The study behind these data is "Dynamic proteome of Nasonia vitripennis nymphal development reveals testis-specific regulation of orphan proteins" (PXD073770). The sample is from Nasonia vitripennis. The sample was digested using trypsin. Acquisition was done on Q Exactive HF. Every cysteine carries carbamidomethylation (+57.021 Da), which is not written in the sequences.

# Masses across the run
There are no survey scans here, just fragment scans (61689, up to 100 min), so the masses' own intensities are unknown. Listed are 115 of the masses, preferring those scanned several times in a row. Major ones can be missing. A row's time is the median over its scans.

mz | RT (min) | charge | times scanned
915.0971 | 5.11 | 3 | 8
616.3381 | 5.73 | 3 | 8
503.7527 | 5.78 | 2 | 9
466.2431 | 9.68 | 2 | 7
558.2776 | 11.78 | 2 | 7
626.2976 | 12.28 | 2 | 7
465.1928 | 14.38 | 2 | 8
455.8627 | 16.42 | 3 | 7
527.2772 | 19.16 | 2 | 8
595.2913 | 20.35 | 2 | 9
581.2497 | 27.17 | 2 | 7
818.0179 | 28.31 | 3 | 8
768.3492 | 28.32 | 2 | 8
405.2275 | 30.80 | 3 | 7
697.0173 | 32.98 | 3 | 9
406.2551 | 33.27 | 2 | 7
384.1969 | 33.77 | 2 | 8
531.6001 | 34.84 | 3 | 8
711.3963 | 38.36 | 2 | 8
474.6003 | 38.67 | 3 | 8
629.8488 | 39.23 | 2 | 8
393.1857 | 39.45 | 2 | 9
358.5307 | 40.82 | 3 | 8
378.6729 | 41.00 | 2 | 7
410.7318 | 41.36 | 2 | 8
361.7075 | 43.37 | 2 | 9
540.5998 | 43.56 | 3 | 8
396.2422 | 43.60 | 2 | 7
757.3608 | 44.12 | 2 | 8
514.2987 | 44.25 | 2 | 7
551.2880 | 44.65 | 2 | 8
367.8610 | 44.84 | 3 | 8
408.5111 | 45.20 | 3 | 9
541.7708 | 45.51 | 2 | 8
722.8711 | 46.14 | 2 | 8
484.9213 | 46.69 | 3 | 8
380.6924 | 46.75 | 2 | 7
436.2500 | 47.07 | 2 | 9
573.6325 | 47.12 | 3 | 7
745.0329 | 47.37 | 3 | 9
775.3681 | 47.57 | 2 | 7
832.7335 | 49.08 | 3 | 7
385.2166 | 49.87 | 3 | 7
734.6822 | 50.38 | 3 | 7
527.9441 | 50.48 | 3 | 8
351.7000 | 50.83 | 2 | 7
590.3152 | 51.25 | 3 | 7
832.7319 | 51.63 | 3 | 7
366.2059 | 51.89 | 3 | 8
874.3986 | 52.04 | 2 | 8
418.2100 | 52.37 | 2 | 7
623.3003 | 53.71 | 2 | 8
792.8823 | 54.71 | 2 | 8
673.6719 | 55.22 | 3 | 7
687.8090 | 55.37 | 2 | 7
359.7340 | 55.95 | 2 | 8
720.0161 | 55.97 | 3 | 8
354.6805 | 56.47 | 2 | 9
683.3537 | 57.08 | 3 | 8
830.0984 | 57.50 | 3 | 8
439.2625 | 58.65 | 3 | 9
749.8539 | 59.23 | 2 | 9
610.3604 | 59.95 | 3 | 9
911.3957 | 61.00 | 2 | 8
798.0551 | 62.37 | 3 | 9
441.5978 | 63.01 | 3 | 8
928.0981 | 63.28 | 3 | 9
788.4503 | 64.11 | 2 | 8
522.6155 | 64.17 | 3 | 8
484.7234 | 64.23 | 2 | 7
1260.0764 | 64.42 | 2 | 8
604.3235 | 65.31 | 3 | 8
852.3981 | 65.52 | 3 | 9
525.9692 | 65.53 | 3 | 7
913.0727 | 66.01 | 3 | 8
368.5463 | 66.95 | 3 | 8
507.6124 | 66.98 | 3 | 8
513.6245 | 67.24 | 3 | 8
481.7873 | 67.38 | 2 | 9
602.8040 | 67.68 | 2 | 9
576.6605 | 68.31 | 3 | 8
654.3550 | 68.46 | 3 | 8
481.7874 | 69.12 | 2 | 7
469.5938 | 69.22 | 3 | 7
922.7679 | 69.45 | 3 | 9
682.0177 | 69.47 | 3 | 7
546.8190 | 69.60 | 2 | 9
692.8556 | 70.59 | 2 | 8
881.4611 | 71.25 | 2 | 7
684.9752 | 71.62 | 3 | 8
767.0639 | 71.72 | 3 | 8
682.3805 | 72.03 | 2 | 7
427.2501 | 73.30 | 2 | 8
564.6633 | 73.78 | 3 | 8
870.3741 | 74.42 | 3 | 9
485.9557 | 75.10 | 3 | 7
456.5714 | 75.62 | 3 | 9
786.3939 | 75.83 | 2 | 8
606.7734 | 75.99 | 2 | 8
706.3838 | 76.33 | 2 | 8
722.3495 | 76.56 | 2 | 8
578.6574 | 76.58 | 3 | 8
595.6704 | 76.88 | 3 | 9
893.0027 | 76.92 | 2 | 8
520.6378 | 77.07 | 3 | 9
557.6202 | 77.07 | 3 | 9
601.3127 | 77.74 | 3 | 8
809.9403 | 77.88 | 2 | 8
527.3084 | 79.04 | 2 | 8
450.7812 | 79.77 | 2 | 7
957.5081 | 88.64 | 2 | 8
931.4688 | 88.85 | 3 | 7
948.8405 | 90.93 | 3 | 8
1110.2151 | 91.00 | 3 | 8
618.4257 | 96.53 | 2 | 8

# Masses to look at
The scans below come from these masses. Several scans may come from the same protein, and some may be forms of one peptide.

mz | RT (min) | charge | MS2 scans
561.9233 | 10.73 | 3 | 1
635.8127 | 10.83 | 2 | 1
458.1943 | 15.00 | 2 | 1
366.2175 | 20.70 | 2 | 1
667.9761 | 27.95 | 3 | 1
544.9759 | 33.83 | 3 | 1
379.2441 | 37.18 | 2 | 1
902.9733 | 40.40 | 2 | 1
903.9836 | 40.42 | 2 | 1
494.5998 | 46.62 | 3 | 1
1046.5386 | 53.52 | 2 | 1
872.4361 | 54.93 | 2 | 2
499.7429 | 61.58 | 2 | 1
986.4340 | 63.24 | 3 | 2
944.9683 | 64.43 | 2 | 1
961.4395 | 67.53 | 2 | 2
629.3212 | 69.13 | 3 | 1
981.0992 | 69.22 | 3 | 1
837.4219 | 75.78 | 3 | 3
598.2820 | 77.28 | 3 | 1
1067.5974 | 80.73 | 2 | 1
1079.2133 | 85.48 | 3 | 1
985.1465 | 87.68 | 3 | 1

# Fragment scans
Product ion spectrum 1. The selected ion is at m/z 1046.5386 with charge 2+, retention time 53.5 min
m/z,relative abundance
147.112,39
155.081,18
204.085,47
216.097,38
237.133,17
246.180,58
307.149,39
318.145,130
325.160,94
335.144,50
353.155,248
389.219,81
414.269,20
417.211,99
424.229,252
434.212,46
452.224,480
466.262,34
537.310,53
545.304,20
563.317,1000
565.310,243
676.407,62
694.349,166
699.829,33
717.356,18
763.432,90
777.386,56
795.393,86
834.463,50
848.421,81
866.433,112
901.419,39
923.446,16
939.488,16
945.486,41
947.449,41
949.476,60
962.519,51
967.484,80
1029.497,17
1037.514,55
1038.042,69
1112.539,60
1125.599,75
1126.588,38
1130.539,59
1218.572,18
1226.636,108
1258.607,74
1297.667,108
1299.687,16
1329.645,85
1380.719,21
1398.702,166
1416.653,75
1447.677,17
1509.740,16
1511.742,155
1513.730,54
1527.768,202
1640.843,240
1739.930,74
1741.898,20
Call: AGSHVIETATYQASIPGYVK (confidence 0.99)
Protein: Hcy-binding domain-containing protein (A0A7M7G745)
Matched peaks: 147.11 [y1 +K] | 246.18 [y2 +V] | 466.26 [y4 +GY] | 563.32 [y5 +P] | 676.41 [y6 +I] | 763.43 [y7 +S] | 834.46 [y8 +A] | 962.52 [y9 +Q] | 1125.60 [y10 +Y] | 1226.64 [y11 +T] | 1297.67 [y12 +A] | 1398.70 [y13 +T] | 1527.77 [y14 +E] | 1640.84 [y15 +I] | 1739.93 [y16 +V] | 216.10 [b3 +AGS] | 353.16 [b4 +H] | 452.22 [b5 +V] | 565.31 [b6 +I] | 694.35 [b7 +E] | 795.39 [b8 +T] | 866.43 [b9 +A] | 967.48 [b10 +T] | 1130.54 [b11 +Y] | 1258.61 [b12 +Q] | 1329.65 [b13 +A] | 1416.65 [b14 +S] | 945.49 [y9-NH3] | 1380.72 [y13-H2O] | 1509.74 [y14-H2O] | 335.14 [b4-H2O] | 434.21 [b5-H2O] | 777.39 [b8-H2O] | 848.42 [b9-H2O] | 949.48 [b10-H2O] | 1112.54 [b11-H2O] | 699.83 [b14-H2O^2] | 1511.74 [b15-H2O] | 325.16 [a4] | 424.23 [a5] | 537.31 [a6] | 939.49 [a10] | 1037.51 [prec-H2O^2] | 1038.04 [prec-NH3^2] | 155.08 [internal PG] | 237.13 [internal HV] | 318.15 [internal PGY] | 417.21 [internal PGYV]

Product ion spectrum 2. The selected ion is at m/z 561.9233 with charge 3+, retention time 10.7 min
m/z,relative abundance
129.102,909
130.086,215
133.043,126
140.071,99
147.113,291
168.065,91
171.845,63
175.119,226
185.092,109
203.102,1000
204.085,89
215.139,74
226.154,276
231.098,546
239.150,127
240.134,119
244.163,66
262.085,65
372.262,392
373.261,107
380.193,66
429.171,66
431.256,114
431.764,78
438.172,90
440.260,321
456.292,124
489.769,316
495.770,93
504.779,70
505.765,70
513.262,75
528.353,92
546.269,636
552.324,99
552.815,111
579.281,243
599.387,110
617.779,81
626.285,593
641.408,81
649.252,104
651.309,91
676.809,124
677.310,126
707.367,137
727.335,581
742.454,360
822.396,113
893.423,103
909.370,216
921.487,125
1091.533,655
Call: TETTCPTADKTESSR (confidence 0.99)
Protein: Alpha-taxilin (100122664, A0A7M7M1W5)
Matched peaks: 175.12 [y1 +R] | 707.37 [y6] | 822.40 [y7 +D] | 893.42 [y8 +A] | 1091.53 [y10 +PT] | 546.27 [y10^2] | 626.29 [y11^2 +C] | 676.81 [y12^2 +T] | 727.34 [y13^2 +T] | 231.10 [b2 +TE] | 203.10 [a2] | 262.09 [internal TC] | 133.04 [imm(C(cam))] | 677.31 [y12^2 iso1]
Likely interfering peptide: IEHTGKPAIR, 2+, precursor 561.32. Ions: 380.19 [b3] | 456.29 [y4] | 641.41 [y6] | 742.45 [y7]

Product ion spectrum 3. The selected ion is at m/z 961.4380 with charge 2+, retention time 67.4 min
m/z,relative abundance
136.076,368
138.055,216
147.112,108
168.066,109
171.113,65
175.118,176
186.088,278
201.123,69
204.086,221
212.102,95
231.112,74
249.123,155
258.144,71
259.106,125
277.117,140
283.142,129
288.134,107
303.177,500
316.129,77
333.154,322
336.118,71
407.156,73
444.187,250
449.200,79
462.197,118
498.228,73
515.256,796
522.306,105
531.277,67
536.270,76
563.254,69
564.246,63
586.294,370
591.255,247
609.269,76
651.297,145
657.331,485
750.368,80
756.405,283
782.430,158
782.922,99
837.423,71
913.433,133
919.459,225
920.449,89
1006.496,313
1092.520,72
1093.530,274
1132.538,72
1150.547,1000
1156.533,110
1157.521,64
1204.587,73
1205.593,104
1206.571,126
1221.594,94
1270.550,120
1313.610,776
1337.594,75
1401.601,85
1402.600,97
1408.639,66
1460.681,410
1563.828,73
Call: EFGQFYGSSYVAAPDGAR (confidence 0.99)
Protein: Beta-ureidopropionase (A0A7M7QPC0)
Matched peaks: 175.12 [y1 +R] | 303.18 [y3 +GA] | 515.26 [y5 +PD] | 586.29 [y6 +A] | 657.33 [y7 +A] | 756.41 [y8 +V] | 919.46 [y9 +Y] | 1006.50 [y10 +S] | 1093.53 [y11 +S] | 1150.55 [y12 +G] | 1313.61 [y13 +Y] | 1460.68 [y14 +F] | 277.12 [b2 +EF] | 462.20 [b4 +GQ] | 609.27 [b5 +F] | 498.23 [y5-NH3] | 1132.54 [y12-H2O] | 259.11 [b2-H2O] | 316.13 [b3-H2O] | 444.19 [b4-H2O] | 591.26 [b5-H2O] | 249.12 [a2] | 171.11 [internal VA] | 186.09 [internal GQ] | 333.15 [internal FGQ] | 136.08 [imm(Y)]

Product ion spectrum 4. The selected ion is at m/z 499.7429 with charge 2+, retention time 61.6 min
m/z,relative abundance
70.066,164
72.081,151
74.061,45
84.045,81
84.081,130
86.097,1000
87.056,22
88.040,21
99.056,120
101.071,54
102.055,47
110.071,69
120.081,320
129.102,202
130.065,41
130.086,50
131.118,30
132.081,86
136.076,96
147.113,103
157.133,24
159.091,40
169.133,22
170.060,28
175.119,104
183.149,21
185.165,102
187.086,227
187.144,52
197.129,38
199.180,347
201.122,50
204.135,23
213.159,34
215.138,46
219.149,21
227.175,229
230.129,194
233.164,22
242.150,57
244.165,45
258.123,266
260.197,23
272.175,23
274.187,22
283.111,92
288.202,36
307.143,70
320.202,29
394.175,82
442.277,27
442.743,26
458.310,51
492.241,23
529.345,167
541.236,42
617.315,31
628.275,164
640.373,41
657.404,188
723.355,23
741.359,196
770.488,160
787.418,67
Call: AWLSFSCK (confidence 0.99)
Protein: Hcy-binding domain-containing protein (A0A7M7G745)
Matched peaks: 147.11 [y1 +K] | 307.14 [y2 +C] | 394.18 [y3 +S] | 628.28 [y5 +SF] | 741.36 [y6 +L] | 258.12 [b2 +AW] | 129.10 [y1-H2O] | 130.09 [y1-NH3] | 723.36 [y6-H2O] | 230.13 [a2] | 84.08 [imm(K-NH3)] | 86.10 [imm(L/I)] | 120.08 [imm(F)] | 159.09 [imm(W)]
Likely interfering peptide: LLIQAAIVR, 2+, precursor 498.83. Ions: 175.12 [y1] | 227.18 [b2] | 274.19 [y2] | 458.31 [y4] | 529.35 [y5] | 657.40 [y6] | 770.49 [y7]

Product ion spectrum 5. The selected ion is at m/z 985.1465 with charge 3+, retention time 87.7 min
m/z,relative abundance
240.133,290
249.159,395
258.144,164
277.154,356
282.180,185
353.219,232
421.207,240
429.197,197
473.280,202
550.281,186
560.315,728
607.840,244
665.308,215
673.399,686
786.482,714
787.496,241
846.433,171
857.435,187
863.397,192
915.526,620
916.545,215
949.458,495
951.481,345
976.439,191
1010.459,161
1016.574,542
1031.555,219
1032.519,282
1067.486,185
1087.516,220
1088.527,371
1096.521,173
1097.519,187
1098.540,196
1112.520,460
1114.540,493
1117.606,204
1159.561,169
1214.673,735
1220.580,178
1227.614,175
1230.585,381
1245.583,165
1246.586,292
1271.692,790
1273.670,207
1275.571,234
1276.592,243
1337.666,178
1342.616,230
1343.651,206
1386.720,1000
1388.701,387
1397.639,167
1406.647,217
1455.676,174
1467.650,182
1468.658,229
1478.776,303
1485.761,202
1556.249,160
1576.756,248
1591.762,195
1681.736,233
Call: EKYPWSEFAEEAVDGPTTELLSNLAR as its M+1 isotope (confidence 0.99)
Protein: Beta-ureidopropionase (A0A7M7QPC0)
Matched peaks: 473.28 [y4] | 560.32 [y5 +S] | 673.40 [y6 +L] | 786.48 [y7 +L] | 915.53 [y8 +E] | 1016.57 [y9 +T] | 1214.67 [y11 +PT] | 607.84 [y11^2] | 1271.69 [y12 +G] | 1386.72 [y13 +D] | 258.14 [b2 +EK] | 421.21 [b3 +Y] | 1067.49 [b8] | 1467.65 [b12] | 1681.74 [b14 +VD] | 240.13 [b2-H2O] | 1010.46 [b18-H2O^2] | 429.20 [internal EEAV] | 1468.66 [b12 iso1]

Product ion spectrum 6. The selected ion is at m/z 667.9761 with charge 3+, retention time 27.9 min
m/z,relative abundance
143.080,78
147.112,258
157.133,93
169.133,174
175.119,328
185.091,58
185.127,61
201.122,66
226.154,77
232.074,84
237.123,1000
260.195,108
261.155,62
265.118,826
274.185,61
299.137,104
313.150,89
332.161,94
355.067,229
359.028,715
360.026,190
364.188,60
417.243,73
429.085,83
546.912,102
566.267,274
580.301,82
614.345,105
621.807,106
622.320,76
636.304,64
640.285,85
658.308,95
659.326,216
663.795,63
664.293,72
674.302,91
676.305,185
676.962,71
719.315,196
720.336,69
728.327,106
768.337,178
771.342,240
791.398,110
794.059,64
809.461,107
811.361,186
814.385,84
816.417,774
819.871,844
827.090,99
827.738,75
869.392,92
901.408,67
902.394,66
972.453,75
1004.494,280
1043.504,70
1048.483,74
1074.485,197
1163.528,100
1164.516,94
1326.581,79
Call: TYVPSQYDEQAQSSKDR (confidence 0.99)
Protein: MPN domain-containing protein (100120288, A0A7M7J6D4)
Matched peaks: 175.12 [y1 +R] | 791.40 [y7] | 1048.48 [y9 +EQ] | 1163.53 [y10 +D] | 1326.58 [y11 +Y] | 663.80 [y11^2] | 771.34 [y13^2 +SQ] | 819.87 [y14^2 +P] | 546.91 [y14^3] | 869.39 [y15^2 +V] | 265.12 [b2 +TY] | 364.19 [b3 +V] | 719.32 [y12-NH3^2] | 811.36 [y14-NH3^2] | 658.31 [b6-H2O] | 237.12 [a2] | 313.15 [internal PSQ] | 664.29 [y11^2 iso1]

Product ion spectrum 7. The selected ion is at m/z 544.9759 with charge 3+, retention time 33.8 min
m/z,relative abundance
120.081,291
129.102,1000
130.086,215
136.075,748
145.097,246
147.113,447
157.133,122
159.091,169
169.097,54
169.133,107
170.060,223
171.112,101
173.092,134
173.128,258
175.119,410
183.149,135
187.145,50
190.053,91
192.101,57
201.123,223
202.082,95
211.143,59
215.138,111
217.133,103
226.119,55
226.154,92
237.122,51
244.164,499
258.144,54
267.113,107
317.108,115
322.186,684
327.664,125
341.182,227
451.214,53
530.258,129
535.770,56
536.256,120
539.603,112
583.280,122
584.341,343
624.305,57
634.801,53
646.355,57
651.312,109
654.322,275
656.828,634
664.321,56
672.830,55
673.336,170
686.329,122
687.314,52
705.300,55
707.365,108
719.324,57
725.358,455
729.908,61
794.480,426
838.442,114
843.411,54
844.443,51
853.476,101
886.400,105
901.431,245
Call: none found
Some peaks fit a peptide that may have been co-isolated: HSVSTAAALPLPDKPK, 3+, precursor 544.64. Ions: 147.11 [y1] | 244.16 [y2] | 583.28 [b6] | 584.34 [y5] | 654.32 [b7] | 725.36 [b8] | 794.48 [y7] | 838.44 [b9]

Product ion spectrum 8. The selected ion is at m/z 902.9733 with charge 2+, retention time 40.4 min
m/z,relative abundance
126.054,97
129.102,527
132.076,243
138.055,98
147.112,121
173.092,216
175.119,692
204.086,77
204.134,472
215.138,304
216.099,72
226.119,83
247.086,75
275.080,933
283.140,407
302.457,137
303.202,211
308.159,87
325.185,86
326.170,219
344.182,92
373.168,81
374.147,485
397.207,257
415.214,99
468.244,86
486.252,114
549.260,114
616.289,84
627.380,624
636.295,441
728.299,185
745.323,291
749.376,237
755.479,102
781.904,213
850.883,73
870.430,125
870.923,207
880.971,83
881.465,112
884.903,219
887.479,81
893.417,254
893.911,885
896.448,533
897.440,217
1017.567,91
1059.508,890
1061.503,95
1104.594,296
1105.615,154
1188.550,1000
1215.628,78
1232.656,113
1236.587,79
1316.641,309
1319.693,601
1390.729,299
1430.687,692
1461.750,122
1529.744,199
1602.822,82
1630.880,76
Call: EITAASQSDFKPQVVGK (confidence 0.99)
Protein: Beta-ureidopropionase (A0A7M7QPC0)
Matched peaks: 147.11 [y1 +K] | 204.13 [y2 +G] | 303.20 [y3 +V] | 627.38 [y6 +PQV] | 755.48 [y7 +K] | 1017.57 [y9 +DF] | 1104.59 [y10 +S] | 1232.66 [y11 +Q] | 1319.69 [y12 +S] | 1390.73 [y13 +A] | 1461.75 [y14 +A] | 781.90 [y15^2 +T] | 344.18 [b3 +EIT] | 415.21 [b4 +A] | 486.25 [b5 +A] | 129.10 [y1-H2O] | 1215.63 [y11-NH3] | 326.17 [b3-H2O] | 397.21 [b4-H2O] | 468.24 [b5-H2O] | 215.14 [a2] | 325.19 [internal PQV]

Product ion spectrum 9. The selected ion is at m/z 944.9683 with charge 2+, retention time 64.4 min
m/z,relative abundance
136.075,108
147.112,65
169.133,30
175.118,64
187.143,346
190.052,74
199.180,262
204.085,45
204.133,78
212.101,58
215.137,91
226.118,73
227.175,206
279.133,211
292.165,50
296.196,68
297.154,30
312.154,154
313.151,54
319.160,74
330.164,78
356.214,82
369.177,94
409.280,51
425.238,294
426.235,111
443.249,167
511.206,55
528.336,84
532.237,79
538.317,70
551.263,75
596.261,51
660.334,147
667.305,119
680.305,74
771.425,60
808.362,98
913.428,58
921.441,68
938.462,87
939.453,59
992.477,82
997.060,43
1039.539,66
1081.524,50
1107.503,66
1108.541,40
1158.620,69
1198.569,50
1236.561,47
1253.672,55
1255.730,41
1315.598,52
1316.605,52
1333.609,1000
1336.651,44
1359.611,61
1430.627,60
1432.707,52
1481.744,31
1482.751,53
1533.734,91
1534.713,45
Call: LIESLPEDAIQESTSEK (confidence 0.90)
Protein: ubiquitinyl hydrolase 1 (A0A7M7GEX7)
Matched peaks: 147.11 [y1 +K] | 551.26 [y5] | 680.31 [y6 +E] | 808.36 [y7 +Q] | 921.44 [y8 +I] | 992.48 [y9 +A] | 1107.50 [y10 +D] | 1236.56 [y11 +E] | 1333.61 [y12 +P] | 667.31 [y12^2] | 1533.73 [y14 +SL] | 227.18 [b2 +LI] | 356.21 [b3 +E] | 443.25 [b4 +S] | 1315.60 [y12-H2O] | 1316.61 [y12-NH3] | 425.24 [b4-H2O] | 538.32 [b5-H2O] | 199.18 [a2] | 312.15 [internal IES-H2O] | 330.16 [internal IES]

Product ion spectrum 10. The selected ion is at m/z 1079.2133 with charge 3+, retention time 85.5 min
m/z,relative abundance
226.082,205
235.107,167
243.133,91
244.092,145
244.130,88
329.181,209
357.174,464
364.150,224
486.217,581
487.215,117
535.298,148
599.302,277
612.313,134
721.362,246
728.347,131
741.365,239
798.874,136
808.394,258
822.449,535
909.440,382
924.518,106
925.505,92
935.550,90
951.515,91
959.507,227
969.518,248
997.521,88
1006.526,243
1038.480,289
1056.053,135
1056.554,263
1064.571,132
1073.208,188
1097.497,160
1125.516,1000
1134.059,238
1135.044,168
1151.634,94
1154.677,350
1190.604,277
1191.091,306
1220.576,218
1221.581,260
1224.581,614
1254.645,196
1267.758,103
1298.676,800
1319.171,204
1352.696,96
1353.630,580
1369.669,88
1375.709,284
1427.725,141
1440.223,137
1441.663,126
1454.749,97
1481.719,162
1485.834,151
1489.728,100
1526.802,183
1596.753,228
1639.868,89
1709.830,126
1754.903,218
Call: [Acetyl]-SNLELEKLSLEEVLDKEVSETSGEFVNR (confidence 0.99)
Protein: Beta-ureidopropionase (A0A7M7QPC0)
Matched peaks: 535.30 [y4] | 721.36 [y6 +GE] | 808.39 [y7 +S] | 909.44 [y8 +T] | 1038.48 [y9 +E] | 1125.52 [y10 +S] | 1224.58 [y11 +V] | 1353.63 [y12 +E] | 1481.72 [y13 +K] | 741.37 [y13^2] | 1596.75 [y14 +D] | 798.87 [y14^2] | 1709.83 [y15 +L] | 1134.06 [y20^2] | 1190.60 [y21^2 +L] | 1254.65 [y22^2 +K] | 1319.17 [y23^2 +E] | 1375.71 [y24^2 +L] | 1440.22 [y25^2 +E] | 244.09 [b2 +[Acetyl]-SN] | 357.17 [b3 +L] | 486.22 [b4 +E] | 599.30 [b5 +L] | 728.35 [b6 +E] | 969.52 [b8 +KL] | 1056.55 [b9 +S] | 1298.68 [b11 +LE] | 1427.73 [b12 +E] | 1526.80 [b13 +V] | 1639.87 [b14 +L] | 1754.90 [b15 +D] | 1006.53 [b17^2 +KE] | 1056.05 [b18^2 +V] | 226.08 [b2-H2O] | 951.52 [b8-H2O] | 1151.63 [b10-H2O] | 997.52 [b17-H2O^2] | 329.18 [a3] | 1073.21 [prec-H2O^3] | 243.13 [internal LE] | 244.13 [internal DK]

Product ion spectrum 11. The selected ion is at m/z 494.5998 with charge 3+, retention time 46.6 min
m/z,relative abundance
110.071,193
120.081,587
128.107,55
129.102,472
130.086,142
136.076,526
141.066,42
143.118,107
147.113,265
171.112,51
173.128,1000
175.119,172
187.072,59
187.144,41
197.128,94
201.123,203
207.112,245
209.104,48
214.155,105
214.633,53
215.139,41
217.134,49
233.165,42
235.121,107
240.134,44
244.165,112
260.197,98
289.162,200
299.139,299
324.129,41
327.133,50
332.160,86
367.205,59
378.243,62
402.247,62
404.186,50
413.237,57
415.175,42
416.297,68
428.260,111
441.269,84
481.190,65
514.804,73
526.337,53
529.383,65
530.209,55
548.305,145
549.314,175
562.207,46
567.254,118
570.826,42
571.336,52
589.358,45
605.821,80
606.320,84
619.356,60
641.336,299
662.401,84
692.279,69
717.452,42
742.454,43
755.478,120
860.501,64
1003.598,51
Call: SIADGSSFKQ[Deamidated]TVLK (confidence 0.95)
Protein: Hcy-binding domain-containing protein (A0A7M7G745)
Matched peaks: 147.11 [y1 +K] | 260.20 [y2 +L] | 589.36 [y5 +Q[Deamidated]TV] | 717.45 [y6 +K] | 548.31 [y10^2] | 605.82 [y11^2 +D] | 641.34 [y12^2 +A] | 201.12 [b2 +SI] | 129.10 [y1-H2O] | 130.09 [y1-NH3] | 173.13 [a2] | 244.17 [a3] | 120.08 [imm(F)] | 606.32 [y11^2 iso1]

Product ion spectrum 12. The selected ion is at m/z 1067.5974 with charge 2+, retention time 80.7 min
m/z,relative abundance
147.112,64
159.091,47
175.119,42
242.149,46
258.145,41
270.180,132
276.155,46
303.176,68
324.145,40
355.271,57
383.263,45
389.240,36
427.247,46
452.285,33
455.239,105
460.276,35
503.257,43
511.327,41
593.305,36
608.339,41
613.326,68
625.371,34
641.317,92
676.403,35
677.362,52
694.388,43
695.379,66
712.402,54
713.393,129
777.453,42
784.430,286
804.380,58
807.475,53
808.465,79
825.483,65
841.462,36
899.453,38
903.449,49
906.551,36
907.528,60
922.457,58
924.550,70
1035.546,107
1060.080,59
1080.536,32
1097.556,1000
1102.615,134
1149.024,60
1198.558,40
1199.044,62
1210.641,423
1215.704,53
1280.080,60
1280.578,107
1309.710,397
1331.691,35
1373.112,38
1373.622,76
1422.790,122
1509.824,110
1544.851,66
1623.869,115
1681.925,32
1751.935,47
Call: VGLIQNSIVLPTDAPIAEQR (confidence 0.99)
Protein: Beta-ureidopropionase (A0A7M7QPC0)
Matched peaks: 175.12 [y1 +R] | 303.18 [y2 +Q] | 503.26 [y4 +AE] | 713.39 [y6 +PI] | 784.43 [y7 +A] | 899.45 [y8 +D] | 1097.56 [y10 +PT] | 1210.64 [y11 +L] | 1309.71 [y12 +V] | 1422.79 [y13 +I] | 1509.82 [y14 +S] | 1623.87 [y15 +N] | 1751.94 [y16 +Q] | 270.18 [b3 +VGL] | 383.26 [b4 +I] | 511.33 [b5 +Q] | 625.37 [b6 +N] | 712.40 [b7 +S] | 825.48 [b8 +I] | 924.55 [b9 +V] | 1080.54 [y10-NH3] | 608.34 [b6-NH3] | 694.39 [b7-H2O] | 807.48 [b8-H2O] | 907.53 [b9-NH3] | 355.27 [a4] | 242.15 [internal IQ]

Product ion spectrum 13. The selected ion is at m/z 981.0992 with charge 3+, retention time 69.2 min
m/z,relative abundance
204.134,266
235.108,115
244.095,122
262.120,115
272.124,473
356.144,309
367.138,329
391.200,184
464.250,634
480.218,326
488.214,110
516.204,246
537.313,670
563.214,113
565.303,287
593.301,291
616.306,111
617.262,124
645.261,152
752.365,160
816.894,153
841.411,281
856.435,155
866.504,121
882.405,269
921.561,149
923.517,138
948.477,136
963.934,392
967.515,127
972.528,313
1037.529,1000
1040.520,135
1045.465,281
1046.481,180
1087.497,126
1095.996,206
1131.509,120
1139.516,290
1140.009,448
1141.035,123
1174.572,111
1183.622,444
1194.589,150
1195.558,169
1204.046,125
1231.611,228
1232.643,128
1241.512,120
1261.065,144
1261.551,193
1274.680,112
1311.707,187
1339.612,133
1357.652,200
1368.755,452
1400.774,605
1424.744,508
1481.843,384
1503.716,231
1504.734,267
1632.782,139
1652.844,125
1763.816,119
Call: VGDFNESTYYMEGNTGHPVFETPYGK as its M+2 isotope (confidence 0.70); alternatively VGDFN[Deamidated]ESTYYMEGNTGHPVFETPYGK as its M+1 isotope (confidence 0.30)
Protein: Beta-ureidopropionase (A0A7M7QPC0)
Matched peaks, taking the likeliest candidate: 204.13 [y2 +GK] | 464.25 [y4 +PY] | 565.30 [y5 +T] | 841.41 [y7 +FE] | 1037.53 [y9 +PV] | 1174.57 [y10 +H] | 1231.61 [y11 +G] | 616.31 [y11^2] | 1503.72 [y14 +GNT] | 752.37 [y14^2] | 1632.78 [y15 +E] | 816.89 [y15^2] | 1763.82 [y16 +M] | 882.41 [y16^2] | 963.93 [y17^2 +Y] | 1045.47 [y18^2 +Y] | 1096.00 [y19^2 +T] | 1139.52 [y20^2 +S] | 1204.05 [y21^2 +E] | 1261.07 [y22^2 +N] | 272.12 [b3 +VGD] | 1087.50 [y19-NH3^2] | 516.20 [b5-NH3] | 645.26 [b6-NH3] | 244.10 [internal NE] | 262.12 [internal FN] | 1140.01 [y20^2 iso1]

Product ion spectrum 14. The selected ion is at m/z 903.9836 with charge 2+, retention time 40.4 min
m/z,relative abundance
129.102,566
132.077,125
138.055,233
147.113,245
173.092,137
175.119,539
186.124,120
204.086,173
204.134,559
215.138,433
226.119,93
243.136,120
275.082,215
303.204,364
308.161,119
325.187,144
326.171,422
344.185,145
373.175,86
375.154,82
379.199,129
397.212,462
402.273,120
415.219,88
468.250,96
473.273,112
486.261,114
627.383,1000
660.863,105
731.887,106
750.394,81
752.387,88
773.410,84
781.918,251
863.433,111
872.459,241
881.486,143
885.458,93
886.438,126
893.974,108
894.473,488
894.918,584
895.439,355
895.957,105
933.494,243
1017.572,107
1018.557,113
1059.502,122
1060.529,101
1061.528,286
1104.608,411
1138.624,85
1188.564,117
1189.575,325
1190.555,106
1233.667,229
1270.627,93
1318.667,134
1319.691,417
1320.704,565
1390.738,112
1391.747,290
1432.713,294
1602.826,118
Call: EITAASQSDFKPQVVGK as its M+2 isotope (confidence 0.99)
Protein: Beta-ureidopropionase (A0A7M7QPC0)
Matched peaks: 147.11 [y1 +K] | 204.13 [y2 +G] | 303.20 [y3 +V] | 402.27 [y4 +V] | 627.38 [y6 +PQ] | 1017.57 [y9 +DFK] | 1104.61 [y10 +S] | 1319.69 [y12 +SQ] | 1390.74 [y13 +A] | 781.92 [y15^2 +TA] | 243.14 [b2 +EI] | 344.19 [b3 +T] | 415.22 [b4 +A] | 486.26 [b5 +A] | 129.10 [y1-H2O] | 186.12 [y2-H2O] | 773.41 [y15-NH3^2] | 326.17 [b3-H2O] | 397.21 [b4-H2O] | 468.25 [b5-H2O] | 215.14 [a2] | 893.97 [prec-H2O^2] | 894.47 [prec-NH3^2] | 173.09 [internal TA] | 226.12 [internal PQ] | 325.19 [internal PQV] | 1320.70 [y12 iso1] | 1391.75 [y13 iso1]

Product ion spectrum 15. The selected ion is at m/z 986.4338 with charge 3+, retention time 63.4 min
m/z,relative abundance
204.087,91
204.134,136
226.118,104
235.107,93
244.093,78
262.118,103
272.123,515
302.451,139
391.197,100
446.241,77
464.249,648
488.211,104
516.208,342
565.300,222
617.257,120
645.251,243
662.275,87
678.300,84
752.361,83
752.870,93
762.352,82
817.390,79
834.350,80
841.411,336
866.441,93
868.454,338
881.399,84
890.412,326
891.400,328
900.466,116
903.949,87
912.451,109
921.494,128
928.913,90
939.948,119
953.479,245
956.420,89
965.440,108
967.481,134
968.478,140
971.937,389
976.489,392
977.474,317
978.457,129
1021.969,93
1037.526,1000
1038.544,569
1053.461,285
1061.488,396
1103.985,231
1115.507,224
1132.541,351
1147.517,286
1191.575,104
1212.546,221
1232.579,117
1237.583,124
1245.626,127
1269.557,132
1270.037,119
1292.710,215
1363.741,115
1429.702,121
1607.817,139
Call: VGDFNESTYYM[Oxidation]EGNTGHPVFETPYGK as its M+2 isotope (confidence 0.90)
Protein: Beta-ureidopropionase (A0A7M7QPC0)
Matched peaks: 204.13 [y2 +GK] | 464.25 [y4 +PY] | 565.30 [y5 +T] | 841.41 [y7 +FE] | 1037.53 [y9 +PV] | 752.36 [y14^2] | 971.94 [y17^2 +YM[Oxidation]E] | 1053.46 [y18^2 +Y] | 1103.99 [y19^2 +T] | 272.12 [b3 +VGD] | 662.28 [b6 +FNE] | 446.24 [y4-H2O] | 881.40 [y16-H2O^2] | 516.21 [b5-NH3] | 645.25 [b6-NH3] | 244.09 [internal NE] | 262.12 [internal FN]

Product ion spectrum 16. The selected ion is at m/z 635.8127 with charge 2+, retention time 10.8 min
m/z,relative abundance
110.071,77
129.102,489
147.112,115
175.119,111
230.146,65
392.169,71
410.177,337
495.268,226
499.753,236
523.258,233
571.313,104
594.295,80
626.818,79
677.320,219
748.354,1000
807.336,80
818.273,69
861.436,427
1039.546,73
Call: GAGSHIAANTSER (confidence 0.90)
Protein: ubiquitinyl hydrolase 1 (A0A7M7GEX7)
Matched peaks: 175.12 [y1 +R] | 677.32 [y6] | 748.35 [y7 +A] | 861.44 [y8 +I] | 499.75 [y9^2 +H] | 410.18 [b5] | 523.26 [b6 +I] | 594.30 [b7 +A] | 392.17 [b5-H2O] | 495.27 [a6] | 110.07 [imm(H)]

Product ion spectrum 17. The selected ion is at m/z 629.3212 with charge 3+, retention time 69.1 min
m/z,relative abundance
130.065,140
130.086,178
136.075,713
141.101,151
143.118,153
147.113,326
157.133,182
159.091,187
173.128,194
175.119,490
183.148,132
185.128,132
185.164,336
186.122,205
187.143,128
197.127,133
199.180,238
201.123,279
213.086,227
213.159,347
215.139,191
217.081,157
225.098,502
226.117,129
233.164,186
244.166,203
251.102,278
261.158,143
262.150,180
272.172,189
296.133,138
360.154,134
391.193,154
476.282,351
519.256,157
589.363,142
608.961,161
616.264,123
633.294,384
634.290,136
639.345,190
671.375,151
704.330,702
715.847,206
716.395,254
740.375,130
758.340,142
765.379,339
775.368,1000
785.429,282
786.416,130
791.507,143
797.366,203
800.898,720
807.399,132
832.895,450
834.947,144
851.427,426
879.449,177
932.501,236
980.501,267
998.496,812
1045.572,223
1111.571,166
Call: KSLYFPDFIAANQESR (confidence 0.99)
Protein: inositol-3-phosphate synthase (100120488, A0A7M7G4S9)
Matched peaks: 175.12 [y1 +R] | 262.15 [y2 +S] | 391.19 [y3 +E] | 519.26 [y4 +Q] | 633.29 [y5 +N] | 704.33 [y6 +A] | 775.37 [y7 +A] | 639.35 [b5] | 851.43 [b7 +PD] | 998.50 [b8 +F] | 1111.57 [b9 +I] | 616.26 [y5-NH3] | 758.34 [y7-NH3] | 360.15 [internal FPD] | 136.08 [imm(Y)]

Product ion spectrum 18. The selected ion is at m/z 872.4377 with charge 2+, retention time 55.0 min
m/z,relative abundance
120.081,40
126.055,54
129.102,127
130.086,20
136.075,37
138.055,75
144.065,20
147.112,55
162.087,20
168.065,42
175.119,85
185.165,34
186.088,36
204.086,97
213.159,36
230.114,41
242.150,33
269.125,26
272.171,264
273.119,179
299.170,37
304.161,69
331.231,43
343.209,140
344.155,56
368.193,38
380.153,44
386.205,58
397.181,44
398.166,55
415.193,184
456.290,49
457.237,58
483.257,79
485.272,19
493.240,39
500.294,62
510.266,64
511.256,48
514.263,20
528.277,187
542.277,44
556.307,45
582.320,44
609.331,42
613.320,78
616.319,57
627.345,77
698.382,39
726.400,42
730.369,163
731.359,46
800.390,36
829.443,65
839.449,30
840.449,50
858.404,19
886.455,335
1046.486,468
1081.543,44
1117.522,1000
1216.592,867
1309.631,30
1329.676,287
Call: AASGQIVACGVNCLAPR (confidence 0.99)
Protein: Hcy-binding domain-containing protein (A0A7M7G745)
Matched peaks: 175.12 [y1 +R] | 272.17 [y2 +P] | 343.21 [y3 +A] | 456.29 [y4 +L] | 616.32 [y5 +C] | 730.37 [y6 +N] | 886.46 [y8 +GV] | 1046.49 [y9 +C] | 1117.52 [y10 +A] | 1216.59 [y11 +V] | 1329.68 [y12 +I] | 230.11 [b3 +AAS] | 415.19 [b5 +GQ] | 528.28 [b6 +I] | 627.35 [b7 +V] | 698.38 [b8 +A] | 269.13 [b4-H2O] | 397.18 [b5-H2O] | 398.17 [b5-NH3] | 510.27 [b6-H2O] | 609.33 [b7-H2O] | 185.17 [internal IV-CO] | 186.09 [internal GQ] | 213.16 [internal IV] | 242.15 [internal QI] | 273.12 [internal SGQ] | 299.17 [internal GQI] | 344.16 [internal ASGQ] | 386.21 [internal SGQI]

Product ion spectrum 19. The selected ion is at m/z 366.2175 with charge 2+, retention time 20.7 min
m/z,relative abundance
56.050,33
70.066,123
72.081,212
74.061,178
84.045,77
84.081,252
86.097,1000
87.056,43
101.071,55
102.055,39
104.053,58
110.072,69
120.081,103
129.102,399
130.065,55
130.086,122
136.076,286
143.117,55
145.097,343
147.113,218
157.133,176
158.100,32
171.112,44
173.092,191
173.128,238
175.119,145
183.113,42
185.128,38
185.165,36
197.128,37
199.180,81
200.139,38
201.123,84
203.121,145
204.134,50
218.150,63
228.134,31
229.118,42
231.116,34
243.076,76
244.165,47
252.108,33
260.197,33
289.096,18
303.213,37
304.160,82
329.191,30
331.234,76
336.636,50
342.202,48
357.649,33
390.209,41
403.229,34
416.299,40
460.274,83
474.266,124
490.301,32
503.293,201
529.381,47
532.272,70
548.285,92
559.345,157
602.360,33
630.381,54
Call: TAVELAK (confidence 0.99)
Protein: Hcy-binding domain-containing protein (A0A7M7G745)
Matched peaks: 147.11 [y1 +K] | 218.15 [y2 +A] | 331.23 [y3 +L] | 460.27 [y4 +E] | 559.35 [y5 +V] | 630.38 [y6 +A] | 173.09 [b2 +TA] | 129.10 [y1-H2O] | 130.09 [y1-NH3] | 200.14 [y2-H2O] | 201.12 [y2-NH3] | 74.06 [a1] | 145.10 [a2] | 244.17 [a3] | 143.12 [internal AV-CO] | 157.13 [internal LA-CO] | 171.11 [internal AV] | 185.13 [internal LA] | 229.12 [internal VE] | 342.20 [internal VEL] | 72.08 [imm(V)] | 84.05 [imm(E-H2O)] | 84.08 [imm(K-NH3)] | 86.10 [imm(L/I)] | 102.06 [imm(E)]

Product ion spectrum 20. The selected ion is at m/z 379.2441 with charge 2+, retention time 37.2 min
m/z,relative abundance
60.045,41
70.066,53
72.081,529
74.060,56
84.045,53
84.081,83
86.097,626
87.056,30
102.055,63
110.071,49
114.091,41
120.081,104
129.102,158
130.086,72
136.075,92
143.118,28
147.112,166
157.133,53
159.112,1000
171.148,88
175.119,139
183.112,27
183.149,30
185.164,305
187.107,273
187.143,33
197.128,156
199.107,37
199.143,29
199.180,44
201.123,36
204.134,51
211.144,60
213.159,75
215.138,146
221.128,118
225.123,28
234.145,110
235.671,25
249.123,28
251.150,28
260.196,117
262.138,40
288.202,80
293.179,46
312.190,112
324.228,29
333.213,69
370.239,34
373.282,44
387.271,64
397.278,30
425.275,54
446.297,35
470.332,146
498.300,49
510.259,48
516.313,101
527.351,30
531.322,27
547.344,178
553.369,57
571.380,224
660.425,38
Call: SVTPLLK (confidence 0.99)
Protein: Hcy-binding domain-containing protein (A0A7M7G745)
Matched peaks: 147.11 [y1 +K] | 260.20 [y2 +L] | 373.28 [y3 +L] | 470.33 [y4 +P] | 235.67 [y4^2] | 571.38 [y5 +T] | 187.11 [b2 +SV] | 129.10 [y1-H2O] | 130.09 [y1-NH3] | 553.37 [y5-H2O] | 60.05 [a1] | 159.11 [a2] | 370.24 [prec-H2O^2] | 183.11 [internal VT-H2O] | 183.15 [internal PL-CO] | 199.11 [internal TP] | 201.12 [internal VT] | 211.14 [internal PL] | 312.19 [internal TPL] | 324.23 [internal PLL] | 425.28 [internal TPLL] | 70.07 [imm(P)] | 72.08 [imm(V)] | 74.06 [imm(T)] | 84.08 [imm(K-NH3)] | 86.10 [imm(L/I)]

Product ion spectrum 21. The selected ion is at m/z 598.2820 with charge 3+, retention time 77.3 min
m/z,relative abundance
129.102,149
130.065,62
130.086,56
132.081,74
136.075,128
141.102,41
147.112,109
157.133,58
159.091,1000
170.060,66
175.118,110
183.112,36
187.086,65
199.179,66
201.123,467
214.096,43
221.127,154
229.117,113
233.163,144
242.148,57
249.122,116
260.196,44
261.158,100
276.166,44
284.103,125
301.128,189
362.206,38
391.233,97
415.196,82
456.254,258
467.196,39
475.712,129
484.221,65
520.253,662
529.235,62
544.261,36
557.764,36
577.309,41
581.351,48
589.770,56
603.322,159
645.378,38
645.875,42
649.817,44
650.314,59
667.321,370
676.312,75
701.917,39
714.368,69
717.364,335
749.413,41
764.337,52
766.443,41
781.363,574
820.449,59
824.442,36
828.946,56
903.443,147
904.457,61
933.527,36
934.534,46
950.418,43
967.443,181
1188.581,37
Call: unassigned

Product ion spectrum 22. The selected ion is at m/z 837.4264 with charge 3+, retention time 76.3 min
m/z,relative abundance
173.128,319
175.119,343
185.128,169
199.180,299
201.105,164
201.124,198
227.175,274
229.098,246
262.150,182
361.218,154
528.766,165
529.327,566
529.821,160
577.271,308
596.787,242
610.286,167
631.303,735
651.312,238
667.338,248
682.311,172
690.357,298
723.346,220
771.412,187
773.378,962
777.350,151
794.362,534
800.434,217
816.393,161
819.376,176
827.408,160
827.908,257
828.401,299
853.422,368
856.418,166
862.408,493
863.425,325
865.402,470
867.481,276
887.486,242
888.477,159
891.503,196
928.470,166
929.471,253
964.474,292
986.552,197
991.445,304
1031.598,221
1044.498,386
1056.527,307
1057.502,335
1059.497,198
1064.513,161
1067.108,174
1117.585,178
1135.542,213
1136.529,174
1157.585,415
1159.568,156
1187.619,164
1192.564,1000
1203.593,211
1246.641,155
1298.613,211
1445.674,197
Call: SINEKEINQFIPMVAYPNSGEK as its M+2 isotope (confidence 0.90)
Protein: Hcy-binding domain-containing protein (A0A7M7G745)
Matched peaks: 631.30 [y6] | 794.36 [y7 +Y] | 865.40 [y8 +A] | 964.47 [y9 +V] | 1192.56 [y11 +PM] | 596.79 [y11^2] | 201.12 [b2 +SI] | 928.47 [b8] | 1056.53 [b9 +Q] | 528.77 [b9^2] | 1203.59 [b10 +F] | 777.35 [y7-NH3] | 173.13 [a2] | 929.47 [b8 iso1]

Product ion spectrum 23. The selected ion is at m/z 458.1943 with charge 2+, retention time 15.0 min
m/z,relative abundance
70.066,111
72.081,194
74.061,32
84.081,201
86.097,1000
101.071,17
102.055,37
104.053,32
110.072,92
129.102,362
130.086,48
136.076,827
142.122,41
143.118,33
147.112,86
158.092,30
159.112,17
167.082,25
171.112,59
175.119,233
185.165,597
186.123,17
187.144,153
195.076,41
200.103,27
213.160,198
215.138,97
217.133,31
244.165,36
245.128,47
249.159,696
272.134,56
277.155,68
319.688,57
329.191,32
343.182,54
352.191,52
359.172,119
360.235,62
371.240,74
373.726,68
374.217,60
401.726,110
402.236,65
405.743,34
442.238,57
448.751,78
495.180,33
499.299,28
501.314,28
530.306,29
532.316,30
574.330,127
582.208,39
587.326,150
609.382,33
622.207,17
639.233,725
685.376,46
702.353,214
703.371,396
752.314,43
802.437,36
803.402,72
Call: YIGSCCR (confidence 0.99)
Protein: Hcy-binding domain-containing protein (A0A7M7G745)
Matched peaks: 175.12 [y1 +R] | 495.18 [y3 +CC] | 582.21 [y4 +S] | 639.23 [y5 +G] | 752.31 [y6 +I] | 277.16 [b2 +YI] | 158.09 [y1-NH3] | 622.21 [y5-NH3] | 249.16 [a2] | 143.12 [internal IG-CO] | 171.11 [internal IG] | 86.10 [imm(L/I)] | 136.08 [imm(Y)]

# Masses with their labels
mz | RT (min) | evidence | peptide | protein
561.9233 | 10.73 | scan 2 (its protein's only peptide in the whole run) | TETTCPTADKTESSR | Alpha-taxilin (A0A7M7M1W5) (rests on one peptide)
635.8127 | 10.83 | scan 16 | GAGSHIAANTSER | ubiquitinyl hydrolase 1 (A0A7M7GEX7)
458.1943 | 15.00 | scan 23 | YIGSCCR | Hcy-binding domain-containing protein (A0A7M7G745)
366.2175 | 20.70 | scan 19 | TAVELAK | Hcy-binding domain-containing protein (A0A7M7G745)
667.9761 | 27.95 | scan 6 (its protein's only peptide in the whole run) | TYVPSQYDEQAQSSKDR | MPN domain-containing protein (A0A7M7J6D4) (rests on one peptide)
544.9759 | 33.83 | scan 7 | unknown | -
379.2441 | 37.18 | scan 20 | SVTPLLK | Hcy-binding domain-containing protein (A0A7M7G745)
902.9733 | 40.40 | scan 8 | EITAASQSDFKPQVVGK | Beta-ureidopropionase (A0A7M7QPC0)
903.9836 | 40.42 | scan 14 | EITAASQSDFKPQVVGK as its M+2 isotope | Beta-ureidopropionase (A0A7M7QPC0)
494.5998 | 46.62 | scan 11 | SIADGSSFKQ[Deamidated]TVLK | Hcy-binding domain-containing protein (A0A7M7G745)
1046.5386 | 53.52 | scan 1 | AGSHVIETATYQASIPGYVK | Hcy-binding domain-containing protein (A0A7M7G745)
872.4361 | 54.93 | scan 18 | AASGQIVACGVNCLAPR | Hcy-binding domain-containing protein (A0A7M7G745)
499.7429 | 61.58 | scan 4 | AWLSFSCK | Hcy-binding domain-containing protein (A0A7M7G745)
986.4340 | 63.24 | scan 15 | VGDFNESTYYM[Oxidation]EGNTGHPVFETPYGK as its M+2 isotope | Beta-ureidopropionase (A0A7M7QPC0)
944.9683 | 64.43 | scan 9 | LIESLPEDAIQESTSEK | ubiquitinyl hydrolase 1 (A0A7M7GEX7)
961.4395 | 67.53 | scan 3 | EFGQFYGSSYVAAPDGAR | Beta-ureidopropionase (A0A7M7QPC0)
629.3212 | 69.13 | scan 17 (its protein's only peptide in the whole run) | KSLYFPDFIAANQESR | inositol-3-phosphate synthase (A0A7M7G4S9) (rests on one peptide)
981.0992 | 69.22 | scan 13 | VGDFNESTYYMEGNTGHPVFETPYGK as its M+2 isotope (uncertain) | Beta-ureidopropionase (A0A7M7QPC0)
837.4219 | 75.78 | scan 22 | SINEKEINQFIPMVAYPNSGEK as its M+2 isotope | Hcy-binding domain-containing protein (A0A7M7G745)
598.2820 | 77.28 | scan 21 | unknown | -
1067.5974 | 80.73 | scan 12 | VGLIQNSIVLPTDAPIAEQR | Beta-ureidopropionase (A0A7M7QPC0)
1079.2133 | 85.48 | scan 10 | [Acetyl]-SNLELEKLSLEEVLDKEVSETSGEFVNR | Beta-ureidopropionase (A0A7M7QPC0)
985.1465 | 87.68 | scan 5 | EKYPWSEFAEEAVDGPTTELLSNLAR as its M+1 isotope | Beta-ureidopropionase (A0A7M7QPC0)

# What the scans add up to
- Scans 1, 4, 11, 18, 19, 20, 22 and 23: 8 peptides of Hcy-binding domain-containing protein (A0A7M7G745). These scans cover residues 52-71, 86-92, 190-197, 202-215, 219-264 and 295-301 of its 323 residues.
- Scans 3, 5, 8, 10, 12, 13, 14 and 15: 6 peptides of Beta-ureidopropionase (A0A7M7QPC0). These scans cover residues 2-29, 72-91, 129-154, 200-225, 307-324 and 366-382 of its 382 residues.
- Scans 9 and 16: 2 peptides of ubiquitinyl hydrolase 1 (A0A7M7GEX7). These scans cover residues 1207-1219 and 1734-1750 of its 3523 residues.